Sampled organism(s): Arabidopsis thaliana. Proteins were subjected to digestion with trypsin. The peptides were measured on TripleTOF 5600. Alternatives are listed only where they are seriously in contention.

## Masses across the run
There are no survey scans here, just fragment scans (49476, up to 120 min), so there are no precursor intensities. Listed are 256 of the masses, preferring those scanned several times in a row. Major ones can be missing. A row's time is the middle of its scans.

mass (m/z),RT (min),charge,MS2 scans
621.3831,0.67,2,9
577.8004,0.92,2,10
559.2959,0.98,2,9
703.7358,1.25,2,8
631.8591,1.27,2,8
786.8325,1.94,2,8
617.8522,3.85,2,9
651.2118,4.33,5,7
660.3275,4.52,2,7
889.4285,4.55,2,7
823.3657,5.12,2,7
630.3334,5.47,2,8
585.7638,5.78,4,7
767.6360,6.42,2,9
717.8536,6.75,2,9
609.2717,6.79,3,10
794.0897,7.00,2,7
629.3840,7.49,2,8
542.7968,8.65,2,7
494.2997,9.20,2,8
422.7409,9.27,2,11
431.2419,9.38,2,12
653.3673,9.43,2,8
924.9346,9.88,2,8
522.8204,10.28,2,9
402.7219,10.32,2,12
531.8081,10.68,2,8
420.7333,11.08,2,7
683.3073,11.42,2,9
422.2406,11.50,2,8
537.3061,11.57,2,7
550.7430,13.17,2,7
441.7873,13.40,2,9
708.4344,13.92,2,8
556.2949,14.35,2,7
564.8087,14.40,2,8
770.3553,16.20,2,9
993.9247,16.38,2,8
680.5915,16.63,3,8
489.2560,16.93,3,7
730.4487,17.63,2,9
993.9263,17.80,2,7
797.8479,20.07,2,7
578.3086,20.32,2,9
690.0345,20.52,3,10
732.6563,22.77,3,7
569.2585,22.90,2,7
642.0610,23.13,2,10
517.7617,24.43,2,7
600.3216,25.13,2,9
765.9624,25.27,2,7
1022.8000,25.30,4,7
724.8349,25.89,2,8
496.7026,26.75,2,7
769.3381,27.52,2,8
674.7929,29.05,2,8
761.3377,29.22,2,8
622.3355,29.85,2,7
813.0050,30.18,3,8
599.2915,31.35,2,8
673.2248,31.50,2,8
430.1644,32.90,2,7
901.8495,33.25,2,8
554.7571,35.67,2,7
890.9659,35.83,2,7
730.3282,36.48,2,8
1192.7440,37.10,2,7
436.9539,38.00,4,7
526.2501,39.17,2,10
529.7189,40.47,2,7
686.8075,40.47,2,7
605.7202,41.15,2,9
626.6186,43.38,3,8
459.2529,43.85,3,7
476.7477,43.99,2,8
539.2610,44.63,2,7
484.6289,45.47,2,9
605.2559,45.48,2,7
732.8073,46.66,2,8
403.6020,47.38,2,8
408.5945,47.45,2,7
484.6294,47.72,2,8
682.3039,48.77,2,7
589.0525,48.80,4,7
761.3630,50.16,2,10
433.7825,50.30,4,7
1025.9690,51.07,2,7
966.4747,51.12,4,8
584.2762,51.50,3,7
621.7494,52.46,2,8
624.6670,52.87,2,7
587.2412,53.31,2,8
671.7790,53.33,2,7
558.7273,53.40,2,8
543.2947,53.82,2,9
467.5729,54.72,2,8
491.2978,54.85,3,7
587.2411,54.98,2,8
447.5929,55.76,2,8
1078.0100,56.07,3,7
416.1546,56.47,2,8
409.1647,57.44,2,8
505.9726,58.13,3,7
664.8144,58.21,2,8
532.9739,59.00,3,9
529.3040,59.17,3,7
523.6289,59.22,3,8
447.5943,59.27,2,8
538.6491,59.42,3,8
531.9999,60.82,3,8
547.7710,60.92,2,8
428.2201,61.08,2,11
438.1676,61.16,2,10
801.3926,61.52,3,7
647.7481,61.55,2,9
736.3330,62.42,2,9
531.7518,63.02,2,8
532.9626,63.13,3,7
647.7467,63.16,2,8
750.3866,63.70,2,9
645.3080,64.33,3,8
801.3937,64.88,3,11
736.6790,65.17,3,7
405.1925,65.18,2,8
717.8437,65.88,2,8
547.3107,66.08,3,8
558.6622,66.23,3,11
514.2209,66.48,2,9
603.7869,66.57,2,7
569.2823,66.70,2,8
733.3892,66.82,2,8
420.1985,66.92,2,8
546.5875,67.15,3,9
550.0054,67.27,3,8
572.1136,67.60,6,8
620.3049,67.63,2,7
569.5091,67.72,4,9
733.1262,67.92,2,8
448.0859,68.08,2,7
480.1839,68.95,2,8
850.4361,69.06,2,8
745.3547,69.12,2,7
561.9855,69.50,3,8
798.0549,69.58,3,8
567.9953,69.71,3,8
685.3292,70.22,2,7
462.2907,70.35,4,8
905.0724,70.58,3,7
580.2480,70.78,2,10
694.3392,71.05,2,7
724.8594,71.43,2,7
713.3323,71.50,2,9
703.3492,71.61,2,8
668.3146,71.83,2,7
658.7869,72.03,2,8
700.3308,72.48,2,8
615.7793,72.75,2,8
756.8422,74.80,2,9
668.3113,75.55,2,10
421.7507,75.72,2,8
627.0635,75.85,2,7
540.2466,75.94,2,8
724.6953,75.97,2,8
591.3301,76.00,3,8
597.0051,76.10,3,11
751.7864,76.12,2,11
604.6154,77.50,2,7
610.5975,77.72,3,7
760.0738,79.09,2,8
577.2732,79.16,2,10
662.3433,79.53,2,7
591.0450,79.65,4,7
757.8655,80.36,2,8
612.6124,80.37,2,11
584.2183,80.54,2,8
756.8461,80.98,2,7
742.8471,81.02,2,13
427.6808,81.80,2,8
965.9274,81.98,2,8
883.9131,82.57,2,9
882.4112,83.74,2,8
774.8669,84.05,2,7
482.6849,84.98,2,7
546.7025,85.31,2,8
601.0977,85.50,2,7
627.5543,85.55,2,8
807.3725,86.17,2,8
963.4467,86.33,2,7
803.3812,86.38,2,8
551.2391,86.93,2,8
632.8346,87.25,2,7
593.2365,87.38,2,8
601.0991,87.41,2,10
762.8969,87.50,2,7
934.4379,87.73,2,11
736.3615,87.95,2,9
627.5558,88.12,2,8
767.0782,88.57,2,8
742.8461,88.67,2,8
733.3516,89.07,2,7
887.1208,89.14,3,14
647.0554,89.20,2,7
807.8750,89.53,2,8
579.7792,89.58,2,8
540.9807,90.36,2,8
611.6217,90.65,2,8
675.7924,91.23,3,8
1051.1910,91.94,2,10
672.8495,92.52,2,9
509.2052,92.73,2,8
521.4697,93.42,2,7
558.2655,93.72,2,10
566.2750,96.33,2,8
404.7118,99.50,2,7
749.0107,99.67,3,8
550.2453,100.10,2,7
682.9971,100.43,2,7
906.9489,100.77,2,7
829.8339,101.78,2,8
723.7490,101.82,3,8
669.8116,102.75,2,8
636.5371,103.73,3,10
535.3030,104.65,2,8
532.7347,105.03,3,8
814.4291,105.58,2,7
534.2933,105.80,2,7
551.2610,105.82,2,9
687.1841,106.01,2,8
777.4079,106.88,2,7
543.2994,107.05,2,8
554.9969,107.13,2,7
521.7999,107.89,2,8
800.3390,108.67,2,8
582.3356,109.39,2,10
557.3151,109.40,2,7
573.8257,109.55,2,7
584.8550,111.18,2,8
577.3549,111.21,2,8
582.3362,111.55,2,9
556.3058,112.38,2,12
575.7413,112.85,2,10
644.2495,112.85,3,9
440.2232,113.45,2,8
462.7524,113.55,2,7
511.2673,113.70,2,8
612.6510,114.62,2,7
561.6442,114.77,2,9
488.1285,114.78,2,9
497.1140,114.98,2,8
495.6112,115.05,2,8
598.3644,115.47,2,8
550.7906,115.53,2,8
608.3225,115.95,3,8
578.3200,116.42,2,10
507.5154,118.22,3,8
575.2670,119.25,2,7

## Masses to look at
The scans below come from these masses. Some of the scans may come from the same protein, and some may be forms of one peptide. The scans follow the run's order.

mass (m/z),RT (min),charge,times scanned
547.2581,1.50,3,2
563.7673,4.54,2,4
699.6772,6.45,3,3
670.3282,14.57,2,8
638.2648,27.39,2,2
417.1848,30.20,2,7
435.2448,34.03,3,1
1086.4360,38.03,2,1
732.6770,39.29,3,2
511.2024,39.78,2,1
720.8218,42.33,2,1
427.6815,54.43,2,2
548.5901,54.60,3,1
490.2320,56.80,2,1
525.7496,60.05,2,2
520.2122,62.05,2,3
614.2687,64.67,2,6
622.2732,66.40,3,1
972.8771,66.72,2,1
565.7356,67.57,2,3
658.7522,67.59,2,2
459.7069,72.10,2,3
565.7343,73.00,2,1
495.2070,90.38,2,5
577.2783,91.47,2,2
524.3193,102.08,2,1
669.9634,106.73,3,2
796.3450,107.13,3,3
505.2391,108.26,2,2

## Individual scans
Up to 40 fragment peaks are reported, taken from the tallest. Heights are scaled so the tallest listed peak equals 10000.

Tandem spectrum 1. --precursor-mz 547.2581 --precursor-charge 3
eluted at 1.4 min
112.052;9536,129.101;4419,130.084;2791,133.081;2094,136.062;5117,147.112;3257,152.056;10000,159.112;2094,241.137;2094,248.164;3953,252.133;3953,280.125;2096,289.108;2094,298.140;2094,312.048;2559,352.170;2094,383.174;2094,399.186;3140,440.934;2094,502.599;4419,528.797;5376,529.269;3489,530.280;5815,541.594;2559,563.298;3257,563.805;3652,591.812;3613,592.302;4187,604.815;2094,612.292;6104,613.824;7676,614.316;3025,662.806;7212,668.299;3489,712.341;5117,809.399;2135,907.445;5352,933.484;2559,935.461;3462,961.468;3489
Peak identities:
147.112 y1 +K
248.164 y2 +T
528.797 y9 2+
612.292 y10 2+ +S[Phospho]
662.806 y11 2+ +T
712.341 y12 2+ +V
129.101 y1-H2O
130.084 y1-NH3
563.298 y10-H3PO4 2+
613.824 y11-H3PO4 2+
298.140 b3-H2O
399.186 b4-H2O
Match: ESVTS[Phospho]PDRETPLTK
Match confidence: 0.85
Next best: ESVTSPDRET[Phospho]PLTK (0.05)
Localization is not certain.
From: BZIP domain-containing protein (At1g06070, A0A178WMD0)

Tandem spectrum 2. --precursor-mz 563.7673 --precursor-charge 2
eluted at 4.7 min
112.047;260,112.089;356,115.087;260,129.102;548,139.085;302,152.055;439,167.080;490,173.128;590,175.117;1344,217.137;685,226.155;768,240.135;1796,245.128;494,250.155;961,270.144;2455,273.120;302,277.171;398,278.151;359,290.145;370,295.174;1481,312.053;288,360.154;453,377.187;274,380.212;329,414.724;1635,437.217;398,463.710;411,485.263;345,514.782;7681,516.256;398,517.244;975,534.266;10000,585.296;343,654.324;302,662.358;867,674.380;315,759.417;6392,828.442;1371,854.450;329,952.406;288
Peak identities:
175.117 y1 +R
290.145 y2 +D
437.217 y3 +F
534.266 y4 +P
662.358 y5 +K
759.417 y6 +P
380.212 y6 2+
463.710 y7 2+ +S[Phospho]
952.406 b8
273.120 y2-NH3
516.256 y4-H2O
517.244 y4-NH3
828.442 y7-H3PO4
414.724 y7-H3PO4 2+
270.144 b3-H3PO4
854.450 b8-H3PO4
173.128 a2
514.782 prec-H3PO4 2+
226.155 internal-PK
245.128 internal-PF
360.154 internal-PFD
Match: SLS[Phospho]PKPFDR
Match confidence: 0.99
Next best: -
From: Protein IQ-DOMAIN 14 (IQD14, Q8LPG9)

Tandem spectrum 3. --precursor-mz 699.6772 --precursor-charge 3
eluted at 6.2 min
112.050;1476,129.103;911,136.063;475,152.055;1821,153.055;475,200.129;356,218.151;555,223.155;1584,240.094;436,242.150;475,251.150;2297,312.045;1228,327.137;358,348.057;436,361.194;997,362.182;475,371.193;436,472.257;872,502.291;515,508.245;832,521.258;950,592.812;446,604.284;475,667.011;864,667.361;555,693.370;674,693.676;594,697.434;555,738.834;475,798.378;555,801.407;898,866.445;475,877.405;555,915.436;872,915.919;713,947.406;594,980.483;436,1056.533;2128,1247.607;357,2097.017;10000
Peak identities:
218.151 y2 +AK
502.291 y5 +NGI
801.407 y8 +SPD
1056.533 y11 +PSA
738.834 y14 2+ +PRS[Phospho]
980.483 y18 2+
251.150 b2 +HL
508.245 b4 +QE
521.258 b8 2+
798.378 b14 2+
129.103 y1-H2O
915.436 y17-NH3 2+
361.194 b3-H2O
362.182 b3-NH3
472.257 b8-H3PO4 2+
604.284 b10-H2O 2+
223.155 a2
667.011 prec-H3PO4 3+
693.676 prec-H2O 3+
2097.017 prec
242.150 internal-LQ
371.193 internal-LQE
Match: HLQEIPRS[Phospho]PSASPDNGIAK
Match confidence: 0.90
Next best: -
From: E3 ubiquitin-protein ligase KEG (KEG, Q9FY48)

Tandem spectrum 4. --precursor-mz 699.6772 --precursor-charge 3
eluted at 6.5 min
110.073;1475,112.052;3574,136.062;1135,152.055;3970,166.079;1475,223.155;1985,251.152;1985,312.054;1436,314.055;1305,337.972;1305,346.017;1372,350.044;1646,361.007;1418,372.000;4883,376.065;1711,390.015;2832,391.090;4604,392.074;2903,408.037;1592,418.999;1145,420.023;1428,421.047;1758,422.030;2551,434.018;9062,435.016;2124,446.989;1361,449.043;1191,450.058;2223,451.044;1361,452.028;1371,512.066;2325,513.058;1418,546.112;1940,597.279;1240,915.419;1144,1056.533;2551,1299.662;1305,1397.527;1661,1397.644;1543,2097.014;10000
Peak identities:
1056.533 y11
251.152 b2 +HL
915.419 y17-NH3 2+
223.155 a2
2097.014 prec
110.073 H immonium
Match: HLQEIPRS[Phospho]PSASPDNGIAK
Match confidence: 0.45
Next best: HLQEIPRSPSAS[Phospho]PDNGIAK (0.10); anything else (0.45)
Localization is not certain.
From: E3 ubiquitin-protein ligase KEG (KEG, Q9FY48), if the peptide is right

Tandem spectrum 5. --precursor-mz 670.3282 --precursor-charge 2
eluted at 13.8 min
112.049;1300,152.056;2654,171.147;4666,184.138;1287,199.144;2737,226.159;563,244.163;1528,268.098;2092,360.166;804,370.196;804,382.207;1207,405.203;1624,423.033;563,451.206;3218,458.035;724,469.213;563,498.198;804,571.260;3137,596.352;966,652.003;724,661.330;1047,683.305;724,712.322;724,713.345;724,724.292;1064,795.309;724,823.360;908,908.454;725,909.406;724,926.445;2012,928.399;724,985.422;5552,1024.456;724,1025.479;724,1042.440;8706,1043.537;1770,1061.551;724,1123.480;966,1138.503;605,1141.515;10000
Peak identities:
244.163 y2 +PK
498.198 y4 +SS[Phospho]
712.322 y6 +LT
928.399 y8 +SE
985.422 y9 +G
1042.440 y10 +G
1141.515 y11 +V
571.260 y11 2+
199.144 b2 +VV
823.360 y7-H2O
1043.537 y11-H3PO4
171.147 a2
661.330 prec-H2O 2+
Match: VVVGGSELTSS[Phospho]PK
Match confidence: 0.75
Next best: VVVGGSELTS[Phospho]SPK (0.20)
Localization is not certain.
From: Protein REDUCED CHLOROPLAST COVERAGE 2 (REC2, F4JKH6)

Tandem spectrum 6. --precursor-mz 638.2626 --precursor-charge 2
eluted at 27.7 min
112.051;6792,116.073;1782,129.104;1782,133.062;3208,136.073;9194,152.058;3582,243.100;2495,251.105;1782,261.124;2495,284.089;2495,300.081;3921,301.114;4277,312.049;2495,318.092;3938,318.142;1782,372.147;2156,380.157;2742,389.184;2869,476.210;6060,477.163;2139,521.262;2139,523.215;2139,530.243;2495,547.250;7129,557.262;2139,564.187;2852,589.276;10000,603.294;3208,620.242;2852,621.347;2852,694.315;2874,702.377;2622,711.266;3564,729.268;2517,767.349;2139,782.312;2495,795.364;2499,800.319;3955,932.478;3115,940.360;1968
Peak identities:
133.062 y1 +N
261.124 y2 +Q
318.142 y3 +G
389.184 y4 +A
476.210 y5 +S
547.250 y6 +A
694.315 y7 +F
795.364 y8 +T
318.092 b3 +DSD
729.268 b6 +YTF
800.319 b7 +A
301.114 y3-NH3
372.147 y4-NH3
300.081 b3-H2O
564.187 b5-H2O
711.266 b6-H2O
782.312 b7-H2O
940.360 b9-H2O
136.073 Y immonium
Match: DSDYTFASAGQN
Match confidence: 0.99
Next best: -
From: CLIP-associated protein (CLASP, Q8RWY6)

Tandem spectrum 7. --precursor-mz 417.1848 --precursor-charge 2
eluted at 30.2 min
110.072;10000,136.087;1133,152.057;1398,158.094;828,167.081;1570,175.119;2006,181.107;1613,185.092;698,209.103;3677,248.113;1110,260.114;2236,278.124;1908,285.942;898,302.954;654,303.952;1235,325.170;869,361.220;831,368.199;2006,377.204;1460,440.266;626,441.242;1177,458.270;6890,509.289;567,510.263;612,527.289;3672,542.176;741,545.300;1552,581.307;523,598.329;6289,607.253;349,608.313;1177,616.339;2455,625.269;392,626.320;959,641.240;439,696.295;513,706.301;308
Peak identities:
175.119 y1 +R
361.220 y3 +SV
458.270 y4 +P
625.269 y5 +S[Phospho]
209.103 b2 +HA
158.094 y1-NH3
441.242 y4-NH3
527.289 y5-H3PO4
607.253 y5-H2O
598.329 y6-H3PO4
278.124 b3-H3PO4
542.176 b5-H2O
641.240 b6-H2O
181.107 a2
368.199 prec-H3PO4 2+
167.081 internal-PS-H2O
185.092 internal-PS
110.072 H immonium
Match: HAS[Phospho]PSVR
Match confidence: 0.99
Next best: -
From: CLIP-associated protein (CLASP, Q8RWY6)

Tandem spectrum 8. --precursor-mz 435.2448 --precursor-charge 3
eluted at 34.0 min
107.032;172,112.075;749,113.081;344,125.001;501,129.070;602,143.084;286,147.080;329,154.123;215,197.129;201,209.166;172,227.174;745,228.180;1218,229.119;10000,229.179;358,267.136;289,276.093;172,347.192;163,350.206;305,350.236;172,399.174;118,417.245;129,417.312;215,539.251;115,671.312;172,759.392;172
Peak identities: -
Match: unidentified

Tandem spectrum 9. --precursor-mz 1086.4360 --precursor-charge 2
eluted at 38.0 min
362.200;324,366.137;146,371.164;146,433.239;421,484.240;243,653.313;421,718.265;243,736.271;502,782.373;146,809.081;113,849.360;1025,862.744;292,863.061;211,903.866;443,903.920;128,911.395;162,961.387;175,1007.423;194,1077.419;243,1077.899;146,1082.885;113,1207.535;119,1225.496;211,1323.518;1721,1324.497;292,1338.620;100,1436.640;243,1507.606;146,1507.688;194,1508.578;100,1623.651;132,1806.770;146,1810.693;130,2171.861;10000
Peak identities:
362.200 y4
433.239 y5 +A
653.313 y7 +GY
782.373 y8 +E
911.395 y9 +E
1323.518 y13
1507.606 y15 +AI
1806.770 y18 +PSD
903.866 y18 2+
961.387 y19 2+ +D
366.137 b3 +SYD
736.271 b7
849.360 b8 +I
1007.423 b10 +GT
1810.693 b17
1338.620 y14-H3PO4
718.265 b7-H2O
1077.419 prec-H2O 2+
2171.861 prec
484.240 internal-PSDAI
Match: SYDPSDAIGTSS[Phospho]EEGYAGASK
Match confidence: 0.50
Next best: SYDPSDAIGTS[Phospho]SEEGYAGASK (0.45)
Localization is not certain.
From: CLIP-associated protein (CLASP, Q8RWY6)

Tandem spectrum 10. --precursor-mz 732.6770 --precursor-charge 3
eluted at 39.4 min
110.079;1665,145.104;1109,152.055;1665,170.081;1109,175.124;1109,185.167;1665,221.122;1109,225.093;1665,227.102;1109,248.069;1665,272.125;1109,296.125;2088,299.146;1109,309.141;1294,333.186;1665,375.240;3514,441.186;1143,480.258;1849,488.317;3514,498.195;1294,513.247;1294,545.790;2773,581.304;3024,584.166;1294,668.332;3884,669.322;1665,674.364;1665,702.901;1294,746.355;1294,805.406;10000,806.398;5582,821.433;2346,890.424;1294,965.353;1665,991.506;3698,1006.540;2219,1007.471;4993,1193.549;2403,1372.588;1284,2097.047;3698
Peak identities:
333.186 y3 +ASR
480.258 y4 +F
581.304 y5 +T
668.332 y6 +S
805.406 y7 +H
991.506 y9 +SV
545.790 y10 2+ +V
1372.588 y12 +S[Phospho]D
1007.471 b10-H3PO4
185.167 a2
Match: VLSHAVSES[Phospho]DVSVHSTFASR with an M+1 precursor
Match confidence: 0.35
Next best: VLS[Phospho]HAVSESDVSVHSTFASR with an M+1 precursor (0.25); VLSHAVS[Phospho]ESDVSVHSTFASR with an M+1 precursor (0.25)
Localization is not certain.
From: Glutamate decarboxylase 1 (GAD1, Q42521)

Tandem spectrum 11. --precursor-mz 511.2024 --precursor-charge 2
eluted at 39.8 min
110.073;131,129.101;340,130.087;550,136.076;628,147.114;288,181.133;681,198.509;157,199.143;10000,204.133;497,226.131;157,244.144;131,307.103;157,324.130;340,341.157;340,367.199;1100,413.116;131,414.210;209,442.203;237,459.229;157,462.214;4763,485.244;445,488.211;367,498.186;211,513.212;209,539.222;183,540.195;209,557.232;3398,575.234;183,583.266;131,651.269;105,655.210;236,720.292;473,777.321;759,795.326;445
Peak identities:
147.114 y1 +K
204.133 y2 +G
367.199 y3 +Y
583.266 y5 +TD
655.210 b5
129.101 y1-H2O
130.087 y1-NH3
226.131 b2-H3PO4
341.157 b3-H3PO4
442.203 b4-H3PO4
557.232 b5-H3PO4
720.292 b6-H3PO4
777.321 b7-H3PO4
462.214 prec-H3PO4 2+
488.211 internal-RDTD
136.076 Y immonium
Match: S[Phospho]RDTDYGK
Match confidence: 0.95
Next best: -
From: hypothetical protein (At5g55670, A0A654GBI9)

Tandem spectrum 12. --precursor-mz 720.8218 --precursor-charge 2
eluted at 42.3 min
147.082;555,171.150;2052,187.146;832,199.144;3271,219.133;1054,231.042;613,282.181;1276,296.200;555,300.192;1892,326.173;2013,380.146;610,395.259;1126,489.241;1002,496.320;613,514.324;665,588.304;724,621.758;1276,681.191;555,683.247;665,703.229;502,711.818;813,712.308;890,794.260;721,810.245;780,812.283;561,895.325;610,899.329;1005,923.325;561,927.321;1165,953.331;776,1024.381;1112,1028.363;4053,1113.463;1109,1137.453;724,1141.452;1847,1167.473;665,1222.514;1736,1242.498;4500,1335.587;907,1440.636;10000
Peak identities:
219.133 y2 +LS
812.283 y5 +C[Glutathione]GQ
927.321 y6 +D
1028.363 y7 +T
1141.452 y8 +I
1242.498 y9 +T
199.144 b2 +VV
300.192 b3 +T
514.324 b5 +IT
1222.514 b9
1335.587 b10 +L
282.181 b3-H2O
395.259 b4-H2O
496.320 b5-H2O
171.150 a2
711.818 prec-H2O 2+
712.308 prec-NH3 2+
1440.636 prec
Match: VVTITDC[Glutathione]GQLS
Match confidence: 0.85
Next best: anything else (0.15)
From: Peptidyl-prolyl cis-trans isomerase CYP18-4 (CYP18-4, Q42406)

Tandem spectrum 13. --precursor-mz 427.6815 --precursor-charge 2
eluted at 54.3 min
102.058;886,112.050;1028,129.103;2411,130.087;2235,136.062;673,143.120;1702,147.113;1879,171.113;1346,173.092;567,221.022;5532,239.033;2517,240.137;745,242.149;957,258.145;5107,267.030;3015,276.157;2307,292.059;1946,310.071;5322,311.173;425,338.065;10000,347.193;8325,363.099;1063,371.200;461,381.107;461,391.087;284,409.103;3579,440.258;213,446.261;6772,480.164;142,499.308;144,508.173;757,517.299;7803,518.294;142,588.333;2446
Peak identities:
147.113 y1 +K
276.157 y2 +E
347.193 y3 +A
446.261 y4 +V
517.299 y5 +A
588.333 y6 +A
267.030 b2 +C[Trioxidation]D
338.065 b3 +A
409.103 b4 +A
508.173 b5 +V
129.103 y1-H2O
130.087 y1-NH3
258.145 y2-H2O
391.087 b4-H2O
239.033 a2
310.071 a3
381.107 a4
143.120 internal-AV-CO
171.113 internal-AV
242.149 internal-AAV
Match: C[Trioxidation]DAAVAEK
Match confidence: 0.85
Next best: anything else (0.15)
From: Heat shock protein 90-5, chloroplastic (HSP90-5, Q9SIF2)

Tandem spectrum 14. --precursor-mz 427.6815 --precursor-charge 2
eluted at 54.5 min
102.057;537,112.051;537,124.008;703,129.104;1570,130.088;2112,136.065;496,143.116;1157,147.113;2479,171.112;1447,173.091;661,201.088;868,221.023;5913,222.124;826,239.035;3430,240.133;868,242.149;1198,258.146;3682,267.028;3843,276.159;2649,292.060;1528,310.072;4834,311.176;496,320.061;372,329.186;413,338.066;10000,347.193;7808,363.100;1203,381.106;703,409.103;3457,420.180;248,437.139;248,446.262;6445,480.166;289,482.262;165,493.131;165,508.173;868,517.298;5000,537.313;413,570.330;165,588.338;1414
The same precursor as scan 13 and at about the same time. Shared peaks include that scan's b4, b5, y1, y2, y3, y4, y5 and y6.
Peak identities:
147.113 y1 +K
276.159 y2 +E
347.193 y3 +A
446.262 y4 +V
517.298 y5 +A
588.338 y6 +A
267.028 b2 +C[Trioxidation]D
338.066 b3 +A
409.103 b4 +A
508.173 b5 +V
129.104 y1-H2O
130.088 y1-NH3
258.146 y2-H2O
329.186 y3-H2O
570.330 y6-H2O
124.008 a1
239.035 a2
310.072 a3
381.106 a4
171.112 internal-AV
173.091 internal-AE-CO
201.088 internal-AE
242.149 internal-AAV
102.057 E immonium
Match: C[Trioxidation]DAAVAEK
Match confidence: 0.85
Next best: anything else (0.15)
From: Heat shock protein 90-5, chloroplastic (HSP90-5, Q9SIF2)

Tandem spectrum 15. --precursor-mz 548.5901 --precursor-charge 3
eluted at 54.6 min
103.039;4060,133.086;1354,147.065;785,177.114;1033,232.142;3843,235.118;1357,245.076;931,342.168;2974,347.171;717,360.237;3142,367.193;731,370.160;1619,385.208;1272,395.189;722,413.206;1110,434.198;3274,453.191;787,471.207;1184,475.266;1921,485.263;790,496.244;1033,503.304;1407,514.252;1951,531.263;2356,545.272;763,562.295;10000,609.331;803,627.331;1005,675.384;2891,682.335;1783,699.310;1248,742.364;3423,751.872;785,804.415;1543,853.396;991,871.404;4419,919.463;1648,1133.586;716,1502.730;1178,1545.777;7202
Peak identities:
360.237 y3 +GRK
475.266 y4 +D
562.295 y5 +S
675.384 y6 +I
804.415 y7 +E
919.463 y8 +D
1133.586 y10 +TI
682.335 y12 2+ +TE
545.272 y5-NH3
413.206 b4-H3PO4
514.252 b5-H3PO4
627.331 b6-H3PO4
742.364 b7-H3PO4
871.404 b8-H3PO4
245.076 internal-DE
Match: T[Phospho]VTETIDEISDGRK
Match confidence: 0.98
Next best: -
From: Serine/threonine-protein kinase STN7, chloroplastic (STN7, Q9S713)

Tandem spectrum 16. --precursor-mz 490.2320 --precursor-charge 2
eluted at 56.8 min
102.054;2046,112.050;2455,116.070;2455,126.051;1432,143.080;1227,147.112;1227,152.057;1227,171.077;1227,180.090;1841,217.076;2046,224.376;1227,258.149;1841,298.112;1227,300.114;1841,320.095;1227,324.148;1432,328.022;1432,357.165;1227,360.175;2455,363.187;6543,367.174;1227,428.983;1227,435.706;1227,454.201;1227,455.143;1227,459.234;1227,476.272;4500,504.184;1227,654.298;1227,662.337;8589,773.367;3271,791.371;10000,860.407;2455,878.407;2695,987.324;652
Peak identities:
147.112 y1 +K
363.187 y3 +SE
476.272 y4 +I
662.337 y6 +GE
791.371 y7 +E
878.407 y8 +S
504.184 b5
258.149 y2-H2O
773.367 y7-H2O
860.407 y8-H2O
171.077 b2-H2O
300.114 b3-H2O
102.054 E immonium
Match: TSEGEISEK
Match confidence: 0.99
Next best: -
From: Calvin cycle protein CP12-1, chloroplastic (CP12-1, O22914)

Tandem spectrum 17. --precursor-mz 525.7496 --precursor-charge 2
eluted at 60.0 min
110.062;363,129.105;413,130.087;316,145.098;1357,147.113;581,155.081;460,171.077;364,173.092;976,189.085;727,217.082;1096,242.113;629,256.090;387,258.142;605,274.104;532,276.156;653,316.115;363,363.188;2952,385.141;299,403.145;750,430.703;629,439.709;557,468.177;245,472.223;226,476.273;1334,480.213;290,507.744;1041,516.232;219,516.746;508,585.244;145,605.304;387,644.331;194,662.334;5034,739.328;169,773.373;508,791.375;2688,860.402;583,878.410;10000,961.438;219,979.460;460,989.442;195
Compared with scan 16, this peptide measures about 71.04 Da heavier. Recurring here: that scan's y1, y3, y4, y6, y7 and y8.
Peak identities:
147.113 y1 +K
276.156 y2 +E
363.188 y3 +S
476.273 y4 +I
662.334 y6 +GE
791.375 y7 +E
878.410 y8 +S
439.709 y8 2+
979.460 y9 +T
173.092 b2 +AT
130.087 y1-NH3
258.142 y2-H2O
644.331 y6-H2O
773.373 y7-H2O
860.402 y8-H2O
430.703 y8-H2O 2+
961.438 y9-H2O
155.081 b2-H2O
242.113 b3-H2O
145.098 a2
516.746 prec-H2O 2+
171.077 internal-TS-H2O
189.085 internal-TS
217.082 internal-SE
274.104 internal-SEG
316.115 internal-EGE
403.145 internal-SEGE
Match: ATSEGEISEK
Match confidence: 0.99
Next best: -
From: Calvin cycle protein CP12-1, chloroplastic (CP12-1, O22914)

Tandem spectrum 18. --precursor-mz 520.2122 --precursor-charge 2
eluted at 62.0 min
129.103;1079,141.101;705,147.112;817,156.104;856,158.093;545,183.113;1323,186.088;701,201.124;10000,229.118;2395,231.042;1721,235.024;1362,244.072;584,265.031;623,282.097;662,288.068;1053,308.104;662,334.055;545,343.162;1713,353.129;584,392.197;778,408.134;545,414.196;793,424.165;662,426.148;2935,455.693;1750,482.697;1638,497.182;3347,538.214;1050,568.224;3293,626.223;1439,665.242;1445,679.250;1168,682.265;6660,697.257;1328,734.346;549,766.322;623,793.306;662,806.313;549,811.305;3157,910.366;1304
Peak identities:
147.112 y1 +K
626.223 y3 +AC[Glutathione]
697.257 y4 +A
811.305 y5 +N
229.118 b2 +DL
343.162 b3 +N
414.196 b4 +A
129.103 y1-H2O
679.250 y4-H2O
201.124 a2
Match: DLNAAC[Glutathione]K
Match confidence: 0.90
Next best: -
From: Heat shock protein 90-5, chloroplastic (HSP90-5, Q9SIF2)

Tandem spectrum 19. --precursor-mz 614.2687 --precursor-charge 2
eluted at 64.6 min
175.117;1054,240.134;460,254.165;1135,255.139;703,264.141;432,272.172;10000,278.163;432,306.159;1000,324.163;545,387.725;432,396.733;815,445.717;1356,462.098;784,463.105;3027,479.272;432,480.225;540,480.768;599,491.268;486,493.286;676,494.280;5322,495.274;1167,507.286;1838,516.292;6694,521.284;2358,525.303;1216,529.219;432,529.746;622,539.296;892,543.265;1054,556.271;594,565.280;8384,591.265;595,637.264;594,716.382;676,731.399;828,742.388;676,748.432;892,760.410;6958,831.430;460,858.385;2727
Peak identities:
175.117 y1 +R
272.172 y2 +P
637.264 y5 +PTS[Phospho]
445.717 y7 2+ +PR
529.219 y8 2+ +S[Phospho]
591.265 b5
539.296 y5-H3PO4
396.733 y7-H3PO4 2+
480.225 y8-H3PO4 2+
240.134 b3-H3PO4
493.286 b5-H3PO4
858.385 b8-H3PO4
565.280 prec-H3PO4 2+
Match: VAS[Phospho]PRPTS[Phospho]PR
Match confidence: 0.98
Next best: -
From: Protein IQ-DOMAIN 14 (IQD14, Q8LPG9)

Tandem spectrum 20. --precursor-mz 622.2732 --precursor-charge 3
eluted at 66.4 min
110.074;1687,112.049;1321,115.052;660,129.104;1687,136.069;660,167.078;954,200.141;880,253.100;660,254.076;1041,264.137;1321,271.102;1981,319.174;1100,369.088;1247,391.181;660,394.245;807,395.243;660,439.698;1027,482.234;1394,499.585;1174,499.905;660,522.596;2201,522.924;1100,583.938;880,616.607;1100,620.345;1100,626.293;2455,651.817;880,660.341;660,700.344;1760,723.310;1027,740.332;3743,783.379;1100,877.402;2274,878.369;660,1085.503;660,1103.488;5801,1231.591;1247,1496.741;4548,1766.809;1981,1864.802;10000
Peak identities:
319.174 y3 +GSR
482.234 y4 +Y
626.293 y6 +GS
740.332 y7 +N
877.402 y8 +H
1103.488 y10 +PE
1231.591 y11 +K
651.817 y12 2+ +A
700.344 y13 2+ +P
1496.741 y14 +P
499.585 y14 3+
369.088 b3 +SNS[Phospho]
723.310 y7-NH3
1085.503 y10-H2O
783.379 y15-H3PO4 2+
271.102 b3-H3PO4
616.607 prec-NH3 3+
1864.802 prec
200.141 internal-AK
394.245 internal-PPAK
620.345 internal-PPAKPE
110.074 H immonium
Match: SNS[Phospho]PPAKPEHNGSYGSR
Match confidence: 0.95
Next best: -
From: Heat shock 70 kDa protein 16 (HSP70-16, Q9SAB1)

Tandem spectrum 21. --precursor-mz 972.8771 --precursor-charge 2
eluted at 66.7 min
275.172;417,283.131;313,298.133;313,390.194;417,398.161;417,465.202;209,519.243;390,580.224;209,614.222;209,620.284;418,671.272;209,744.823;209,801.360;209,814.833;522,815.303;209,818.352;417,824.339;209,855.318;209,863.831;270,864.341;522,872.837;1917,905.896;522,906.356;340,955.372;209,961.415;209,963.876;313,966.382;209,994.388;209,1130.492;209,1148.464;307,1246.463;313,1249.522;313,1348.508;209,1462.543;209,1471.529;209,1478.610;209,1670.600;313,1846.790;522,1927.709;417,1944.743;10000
Peak identities:
275.172 y2 +QK
390.194 y3 +D
519.243 y4 +E
620.284 y5 +T
1246.463 y10
1462.543 y12 +DT
872.837 y15 2+ +PAN
1670.600 b15
818.352 y7-H3PO4
1148.464 y10-H3PO4
1249.522 y11-H3PO4
1478.610 y13-H3PO4
815.303 y14-H2O 2+
863.831 y15-H2O 2+
465.202 b5-H2O
963.876 prec-H2O 2+
1944.743 prec
Match: EAPANDTDNTS[Phospho]ETEDQK
Match confidence: 0.75
Next best: EAPANDTDNT[Phospho]SETEDQK (0.10); anything else (0.15)
Localization is not certain.
From: Protein REDUCED CHLOROPLAST COVERAGE 2 (REC2, F4JKH6)

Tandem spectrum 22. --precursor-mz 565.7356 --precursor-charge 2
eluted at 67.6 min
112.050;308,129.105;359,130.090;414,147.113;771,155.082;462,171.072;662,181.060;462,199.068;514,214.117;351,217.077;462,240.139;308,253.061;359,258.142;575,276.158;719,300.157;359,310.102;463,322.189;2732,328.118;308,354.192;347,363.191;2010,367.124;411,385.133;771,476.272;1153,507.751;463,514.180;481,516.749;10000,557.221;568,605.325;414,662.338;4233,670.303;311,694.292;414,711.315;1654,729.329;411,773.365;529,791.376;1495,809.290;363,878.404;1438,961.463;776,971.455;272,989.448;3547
Compared with scan 17, this peptide measures about 79.97 Da heavier. Shared peaks include that scan's y1, y2, y3, y4, y6, y7 and y8. Moved by the same mass: scan 17's b2 to 253.061.
Peak identities:
147.113 y1 +K
276.158 y2 +E
363.191 y3 +S
476.272 y4 +I
605.325 y5 +E
662.338 y6 +G
791.376 y7 +E
878.404 y8 +S
253.061 b2 +AT[Phospho]
129.105 y1-H2O
258.142 y2-H2O
773.365 y7-H2O
961.463 y9-H3PO4
155.082 b2-H3PO4
670.303 b7-H3PO4
516.749 prec-H3PO4 2+
557.221 prec-NH3 2+
300.157 internal-GEI
Match: AT[Phospho]SEGEISEK
Match confidence: 0.99
Next best: -
From: Calvin cycle protein CP12-1, chloroplastic (CP12-1, O22914)

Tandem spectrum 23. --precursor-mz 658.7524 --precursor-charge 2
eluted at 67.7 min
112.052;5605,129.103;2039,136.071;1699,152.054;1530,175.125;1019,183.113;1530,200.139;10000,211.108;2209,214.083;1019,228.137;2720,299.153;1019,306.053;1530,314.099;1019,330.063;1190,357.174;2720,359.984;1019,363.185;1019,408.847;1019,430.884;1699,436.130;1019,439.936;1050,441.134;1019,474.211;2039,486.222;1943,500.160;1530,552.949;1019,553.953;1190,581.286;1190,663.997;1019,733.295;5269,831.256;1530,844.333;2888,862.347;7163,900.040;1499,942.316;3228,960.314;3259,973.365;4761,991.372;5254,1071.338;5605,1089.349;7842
Peak identities:
363.185 y3 +SEK
831.256 y7
960.314 y8 +E
1089.349 y9 +E
228.137 b2 +NL
357.174 b3 +E
486.222 b4 +E
474.211 y4-H2O
733.295 y7-H3PO4
862.347 y8-H3PO4
942.316 y8-H2O
991.372 y9-H3PO4
1071.338 y9-H2O
211.108 b2-NH3
200.139 a2
Match: NLEEGS[Phospho]DESEK
Match confidence: 0.80
Next best: NLEEGSDES[Phospho]EK (0.05)
Localization is not certain.
From: High mobility group B protein 1 (HMGB1, O49595)

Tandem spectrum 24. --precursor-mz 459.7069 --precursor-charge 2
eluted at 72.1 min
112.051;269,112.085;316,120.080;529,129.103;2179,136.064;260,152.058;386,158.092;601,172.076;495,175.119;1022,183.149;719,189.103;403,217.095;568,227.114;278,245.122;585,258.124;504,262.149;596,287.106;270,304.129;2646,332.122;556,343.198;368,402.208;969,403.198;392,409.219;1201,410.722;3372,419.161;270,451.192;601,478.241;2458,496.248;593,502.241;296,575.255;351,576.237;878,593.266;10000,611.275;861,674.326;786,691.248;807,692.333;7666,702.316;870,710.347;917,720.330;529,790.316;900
Peak identities:
175.119 y1 +R
262.149 y2 +S
409.219 y3 +F
691.248 y5 +DS[Phospho]
790.316 y6 +V
343.198 b3 +KVD
158.092 y1-NH3
245.122 y2-NH3
478.241 y4-H3PO4
593.266 y5-H3PO4
692.333 y6-H3PO4
410.722 prec-H3PO4 2+
451.192 prec-NH3 2+
120.080 F immonium
Match: KVDS[Phospho]FSR
Match confidence: 0.99
Next best: -
From: Calmodulin-binding transcription activator 2 (CAMTA2, Q6NPP4)

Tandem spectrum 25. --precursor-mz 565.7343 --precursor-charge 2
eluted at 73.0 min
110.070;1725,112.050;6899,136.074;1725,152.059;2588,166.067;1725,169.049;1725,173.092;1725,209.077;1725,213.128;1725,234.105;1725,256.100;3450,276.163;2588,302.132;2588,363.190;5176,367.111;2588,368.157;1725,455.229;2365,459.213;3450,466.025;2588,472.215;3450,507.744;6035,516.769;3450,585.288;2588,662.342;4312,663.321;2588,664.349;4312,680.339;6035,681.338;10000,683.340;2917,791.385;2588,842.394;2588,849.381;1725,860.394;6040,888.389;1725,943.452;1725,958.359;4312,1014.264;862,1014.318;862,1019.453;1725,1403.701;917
Same precursor as scan 22, but 5 min later. A modification may sit on another residue here, which would move the fragments between the two sites. Shared peaks include scan 22's y3, y6 and y7.
Peak identities:
363.190 y3 +SEK
662.342 y6 +GEI
791.385 y7 +E
173.092 b2 +AT
860.394 y8-H3PO4
459.213 internal-EISE
Match: ATS[Phospho]EGEISEK
Match confidence: 0.85
Next best: anything else (0.15)
From: Calvin cycle protein CP12-1, chloroplastic (CP12-1, O22914)

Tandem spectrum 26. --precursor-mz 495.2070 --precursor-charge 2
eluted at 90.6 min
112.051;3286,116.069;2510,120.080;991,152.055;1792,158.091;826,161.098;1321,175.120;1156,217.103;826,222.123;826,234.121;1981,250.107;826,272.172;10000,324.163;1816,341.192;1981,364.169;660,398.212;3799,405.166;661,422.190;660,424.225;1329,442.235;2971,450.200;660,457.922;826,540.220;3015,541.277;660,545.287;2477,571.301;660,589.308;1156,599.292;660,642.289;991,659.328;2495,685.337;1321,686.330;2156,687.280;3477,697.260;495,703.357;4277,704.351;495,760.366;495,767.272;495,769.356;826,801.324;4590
Peak identities:
175.120 y1 +R
272.172 y2 +P
540.220 y4 +TS[Phospho]
687.280 y5 +F
801.324 y6 +N
450.200 b4
158.091 y1-NH3
341.192 y3-H3PO4
442.235 y4-H3PO4
589.308 y5-H3PO4
703.357 y6-H3PO4
120.080 F immonium
Match: STNFTS[Phospho]PR
Match confidence: 0.98
Next best: -
From: Protein REDUCED CHLOROPLAST COVERAGE 2 (REC2, F4JKH6)

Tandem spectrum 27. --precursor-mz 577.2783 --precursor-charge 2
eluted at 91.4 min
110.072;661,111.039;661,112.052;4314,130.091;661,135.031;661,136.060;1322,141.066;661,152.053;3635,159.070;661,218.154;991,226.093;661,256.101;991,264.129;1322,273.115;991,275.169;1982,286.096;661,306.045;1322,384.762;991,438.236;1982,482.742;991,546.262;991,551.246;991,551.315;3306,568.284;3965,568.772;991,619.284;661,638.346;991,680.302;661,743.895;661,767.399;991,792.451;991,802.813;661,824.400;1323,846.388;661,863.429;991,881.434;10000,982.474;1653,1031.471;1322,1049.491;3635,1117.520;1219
Peak identities:
218.154 y2 +AK
275.169 y3 +G
438.236 y4 +Y
551.315 y5 +I
638.346 y6 +S
767.399 y7 +E
824.400 y8 +G
881.434 y9 +G
982.474 y10 +T
273.115 b3 +NGT
863.429 y9-H2O
482.742 y10-H2O 2+
568.284 prec-H2O 2+
568.772 prec-NH3 2+
Match: NGTGGESIYGAK
Match confidence: 0.99
Next best: -
From: Peptidyl-prolyl cis-trans isomerase CYP18-4 (CYP18-4, Q42406) (or a close relative)

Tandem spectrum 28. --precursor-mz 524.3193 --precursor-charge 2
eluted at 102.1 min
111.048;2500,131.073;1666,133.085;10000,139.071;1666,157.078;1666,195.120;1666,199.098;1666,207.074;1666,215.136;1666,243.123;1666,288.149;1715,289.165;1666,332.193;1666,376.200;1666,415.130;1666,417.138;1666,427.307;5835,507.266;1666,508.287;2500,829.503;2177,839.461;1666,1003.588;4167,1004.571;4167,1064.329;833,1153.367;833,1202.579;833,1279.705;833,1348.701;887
Peak identities: -
Match: no confident match

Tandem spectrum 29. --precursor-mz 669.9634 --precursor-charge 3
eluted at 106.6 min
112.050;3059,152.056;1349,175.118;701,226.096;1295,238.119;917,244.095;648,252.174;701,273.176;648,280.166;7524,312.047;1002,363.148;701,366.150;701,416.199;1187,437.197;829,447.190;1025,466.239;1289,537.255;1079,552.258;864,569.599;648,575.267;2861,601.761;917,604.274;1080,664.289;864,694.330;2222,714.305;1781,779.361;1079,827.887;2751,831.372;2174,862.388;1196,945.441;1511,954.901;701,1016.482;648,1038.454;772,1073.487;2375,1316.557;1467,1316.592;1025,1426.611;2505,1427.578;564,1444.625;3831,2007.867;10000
Peak identities:
175.118 y1 +R
466.239 y4 +YGA
694.330 y6 +NN
831.372 y7 +H
416.199 y7 2+
945.441 y8 +N
1016.482 y9 +A
1073.487 y10 +G
537.255 y10 2+
601.761 y11 2+ +E
1316.557 y12 +N
1444.625 y13 +Q
779.361 y14 2+ +L
827.887 y15 2+ +P
552.258 y15 3+
954.901 y17 2+ +SS[Phospho]
1426.611 y13-H2O
1427.578 y13-NH3
714.305 y13-NH3 2+
862.388 y16-H3PO4 2+
664.289 prec-NH3 3+
2007.867 prec
366.150 internal-NHN
Match: VSS[Phospho]PLQNEGANHNNYGAR
Match confidence: 0.90
Next best: VS[Phospho]SPLQNEGANHNNYGAR (0.10)
Localization is not certain.
From: Uncharacterized protein (AXX17_At3g44550, A0A178V8C7)

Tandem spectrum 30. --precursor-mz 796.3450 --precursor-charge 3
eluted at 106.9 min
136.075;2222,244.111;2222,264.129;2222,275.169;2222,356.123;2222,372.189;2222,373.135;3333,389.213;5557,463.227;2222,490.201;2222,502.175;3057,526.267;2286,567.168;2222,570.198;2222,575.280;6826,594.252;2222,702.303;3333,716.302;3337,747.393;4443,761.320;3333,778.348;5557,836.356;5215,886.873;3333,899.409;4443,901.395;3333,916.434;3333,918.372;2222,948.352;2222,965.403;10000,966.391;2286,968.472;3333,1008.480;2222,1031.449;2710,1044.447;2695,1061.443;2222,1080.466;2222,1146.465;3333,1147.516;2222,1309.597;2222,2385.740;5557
Peak identities:
275.169 y2 +QK
389.213 y3 +N
575.280 y5 +GE
836.356 y7 +NM[Oxidation]
965.403 y8 +E
886.873 y15 2+
373.135 b3 +NEE
502.175 b4 +E
716.302 b6 +LT
916.434 b8 +SL
1031.449 b9 +D
1146.465 b10 +D
372.189 y3-NH3
901.395 y8-CH4SO
1061.443 y9-NH3
899.409 b8-NH3
136.075 Y immonium
Match: NEEELTSLDDYIENM[Oxidation]GENQK
Match confidence: 0.99
Next best: -
From: Heat shock protein 90-5, chloroplastic (HSP90-5, Q9SIF2)

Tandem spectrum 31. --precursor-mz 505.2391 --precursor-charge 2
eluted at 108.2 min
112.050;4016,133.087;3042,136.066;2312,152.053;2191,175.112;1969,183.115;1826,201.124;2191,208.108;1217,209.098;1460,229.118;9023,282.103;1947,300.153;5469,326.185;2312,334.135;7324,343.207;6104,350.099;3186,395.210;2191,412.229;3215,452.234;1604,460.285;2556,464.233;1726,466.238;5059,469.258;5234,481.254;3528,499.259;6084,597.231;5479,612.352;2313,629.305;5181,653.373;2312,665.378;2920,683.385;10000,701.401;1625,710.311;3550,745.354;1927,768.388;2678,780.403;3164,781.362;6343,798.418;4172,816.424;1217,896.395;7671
Peak identities:
343.207 y3 +PAR
597.231 y5 +SS[Phospho]
710.311 y6 +L
781.362 y7 +A
896.395 y8 +D
229.118 b2 +ID
300.153 b3 +A
326.185 y3-NH3
412.229 y4-H3PO4
499.259 y5-H3PO4
612.352 y6-H3PO4
683.385 y7-H3PO4
798.418 y8-H3PO4
201.124 a2
Match: IDALSS[Phospho]PAR
Match confidence: 0.98
Next best: -
From: Retinoblastoma-related protein 1 (RBR1, Q9LKZ3)

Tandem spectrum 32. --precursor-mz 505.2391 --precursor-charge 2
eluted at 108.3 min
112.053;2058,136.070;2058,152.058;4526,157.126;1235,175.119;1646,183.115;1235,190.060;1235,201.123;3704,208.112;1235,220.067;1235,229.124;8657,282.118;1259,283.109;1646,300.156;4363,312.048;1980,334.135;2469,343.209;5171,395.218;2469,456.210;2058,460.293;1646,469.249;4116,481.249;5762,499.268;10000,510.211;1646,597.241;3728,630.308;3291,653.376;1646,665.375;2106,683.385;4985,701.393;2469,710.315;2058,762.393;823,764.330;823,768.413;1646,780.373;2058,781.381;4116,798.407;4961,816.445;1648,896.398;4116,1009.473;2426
The same precursor as scan 31 and at about the same time. Recurring here: that scan's b3, y3, y5, y6 and y8.
Peak identities:
175.119 y1 +R
343.209 y3 +PA
510.211 y4 +S[Phospho]
597.241 y5 +S
710.315 y6 +L
896.398 y8 +DA
300.156 b3 +IDA
764.330 b7
499.268 y5-H3PO4
683.385 y7-H3PO4
798.407 y8-H3PO4
201.123 a2
1009.473 prec
Match: IDALSS[Phospho]PAR
Match confidence: 0.95
Next best: -
From: Retinoblastoma-related protein 1 (RBR1, Q9LKZ3)

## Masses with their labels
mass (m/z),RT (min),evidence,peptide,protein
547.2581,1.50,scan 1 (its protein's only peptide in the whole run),ESVTS[Phospho]PDRETPLTK (site uncertain),BZIP domain-containing protein (A0A178WMD0) (rests on one peptide)
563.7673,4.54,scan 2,SLS[Phospho]PKPFDR,IQD14
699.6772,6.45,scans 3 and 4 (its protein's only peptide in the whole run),HLQEIPRS[Phospho]PSASPDNGIAK,KEG (rests on one peptide)
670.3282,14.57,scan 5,VVVGGSELTSS[Phospho]PK (site uncertain),REC2
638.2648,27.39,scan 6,DSDYTFASAGQN,CLASP
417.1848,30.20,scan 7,HAS[Phospho]PSVR,CLASP
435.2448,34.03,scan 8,no label,-
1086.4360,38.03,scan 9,SYDPSDAIGTSS[Phospho]EEGYAGASK (site uncertain),CLASP
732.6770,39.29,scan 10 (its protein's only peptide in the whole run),VLSHAVSES[Phospho]DVSVHSTFASR with an M+1 precursor (site uncertain),GAD1 (rests on one peptide)
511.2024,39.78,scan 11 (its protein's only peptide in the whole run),S[Phospho]RDTDYGK,hypothetical protein (A0A654GBI9) (rests on one peptide)
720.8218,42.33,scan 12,VVTITDC[Glutathione]GQLS,CYP18-4
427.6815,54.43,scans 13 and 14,C[Trioxidation]DAAVAEK,HSP90-5
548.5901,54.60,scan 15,T[Phospho]VTETIDEISDGRK,STN7
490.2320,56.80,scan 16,TSEGEISEK,CP12-1
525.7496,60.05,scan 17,ATSEGEISEK,CP12-1
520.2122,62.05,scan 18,DLNAAC[Glutathione]K,HSP90-5
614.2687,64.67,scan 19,VAS[Phospho]PRPTS[Phospho]PR,IQD14
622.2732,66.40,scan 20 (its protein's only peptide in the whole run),SNS[Phospho]PPAKPEHNGSYGSR,HSP70-16 (rests on one peptide)
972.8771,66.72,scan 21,EAPANDTDNTS[Phospho]ETEDQK (site uncertain),REC2
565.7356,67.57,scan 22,AT[Phospho]SEGEISEK,CP12-1
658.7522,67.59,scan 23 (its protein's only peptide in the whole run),NLEEGS[Phospho]DESEK (site uncertain),HMGB1 (rests on one peptide)
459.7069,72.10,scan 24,KVDS[Phospho]FSR,CAMTA2
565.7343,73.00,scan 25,ATS[Phospho]EGEISEK,CP12-1
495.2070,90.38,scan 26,STNFTS[Phospho]PR,REC2
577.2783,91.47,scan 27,NGTGGESIYGAK,CYP18-4 (or a close relative)
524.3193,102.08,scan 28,no label,-
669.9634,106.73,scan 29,VSS[Phospho]PLQNEGANHNNYGAR (site uncertain),Uncharacterized protein (A0A178V8C7)
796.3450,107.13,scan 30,NEEELTSLDDYIENM[Oxidation]GENQK,HSP90-5
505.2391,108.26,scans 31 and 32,IDALSS[Phospho]PAR,RBR1

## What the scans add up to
- Scans 2 and 19: 2 peptides of Protein IQ-DOMAIN 14 (IQD14, Q8LPG9). These scans cover residues 100-109 and 155-163 of its 668 residues.
- Scans 5, 21 and 26: 3 peptides of Protein REDUCED CHLOROPLAST COVERAGE 2 (REC2, F4JKH6). These scans cover residues 643-659, 1288-1295 and 1443-1455 of its 1819 residues.
- Scans 6, 7 and 9: 3 peptides of CLIP-associated protein (CLASP, Q8RWY6). These scans cover residues 511-517, 1040-1060 and 1125-1136 of its 1439 residues.
- Scans 12 and 27: 2 peptides of Peptidyl-prolyl cis-trans isomerase CYP18-4 (CYP18-4, Q42406). These scans cover residues 78-89 and 162-172 of its 172 residues. 1 of the peptides could also come from a close relative.
- Scans 13, 14, 18 and 30: 3 peptides of Heat shock protein 90-5, chloroplastic (HSP90-5, Q9SIF2). These scans cover residues 61-68, 513-532 and 686-692 of its 780 residues.
- Scans 16, 17, 22 and 25: 2 peptides of Calvin cycle protein CP12-1, chloroplastic (CP12-1, O22914). These scans cover residues 47-56 of its 124 residues.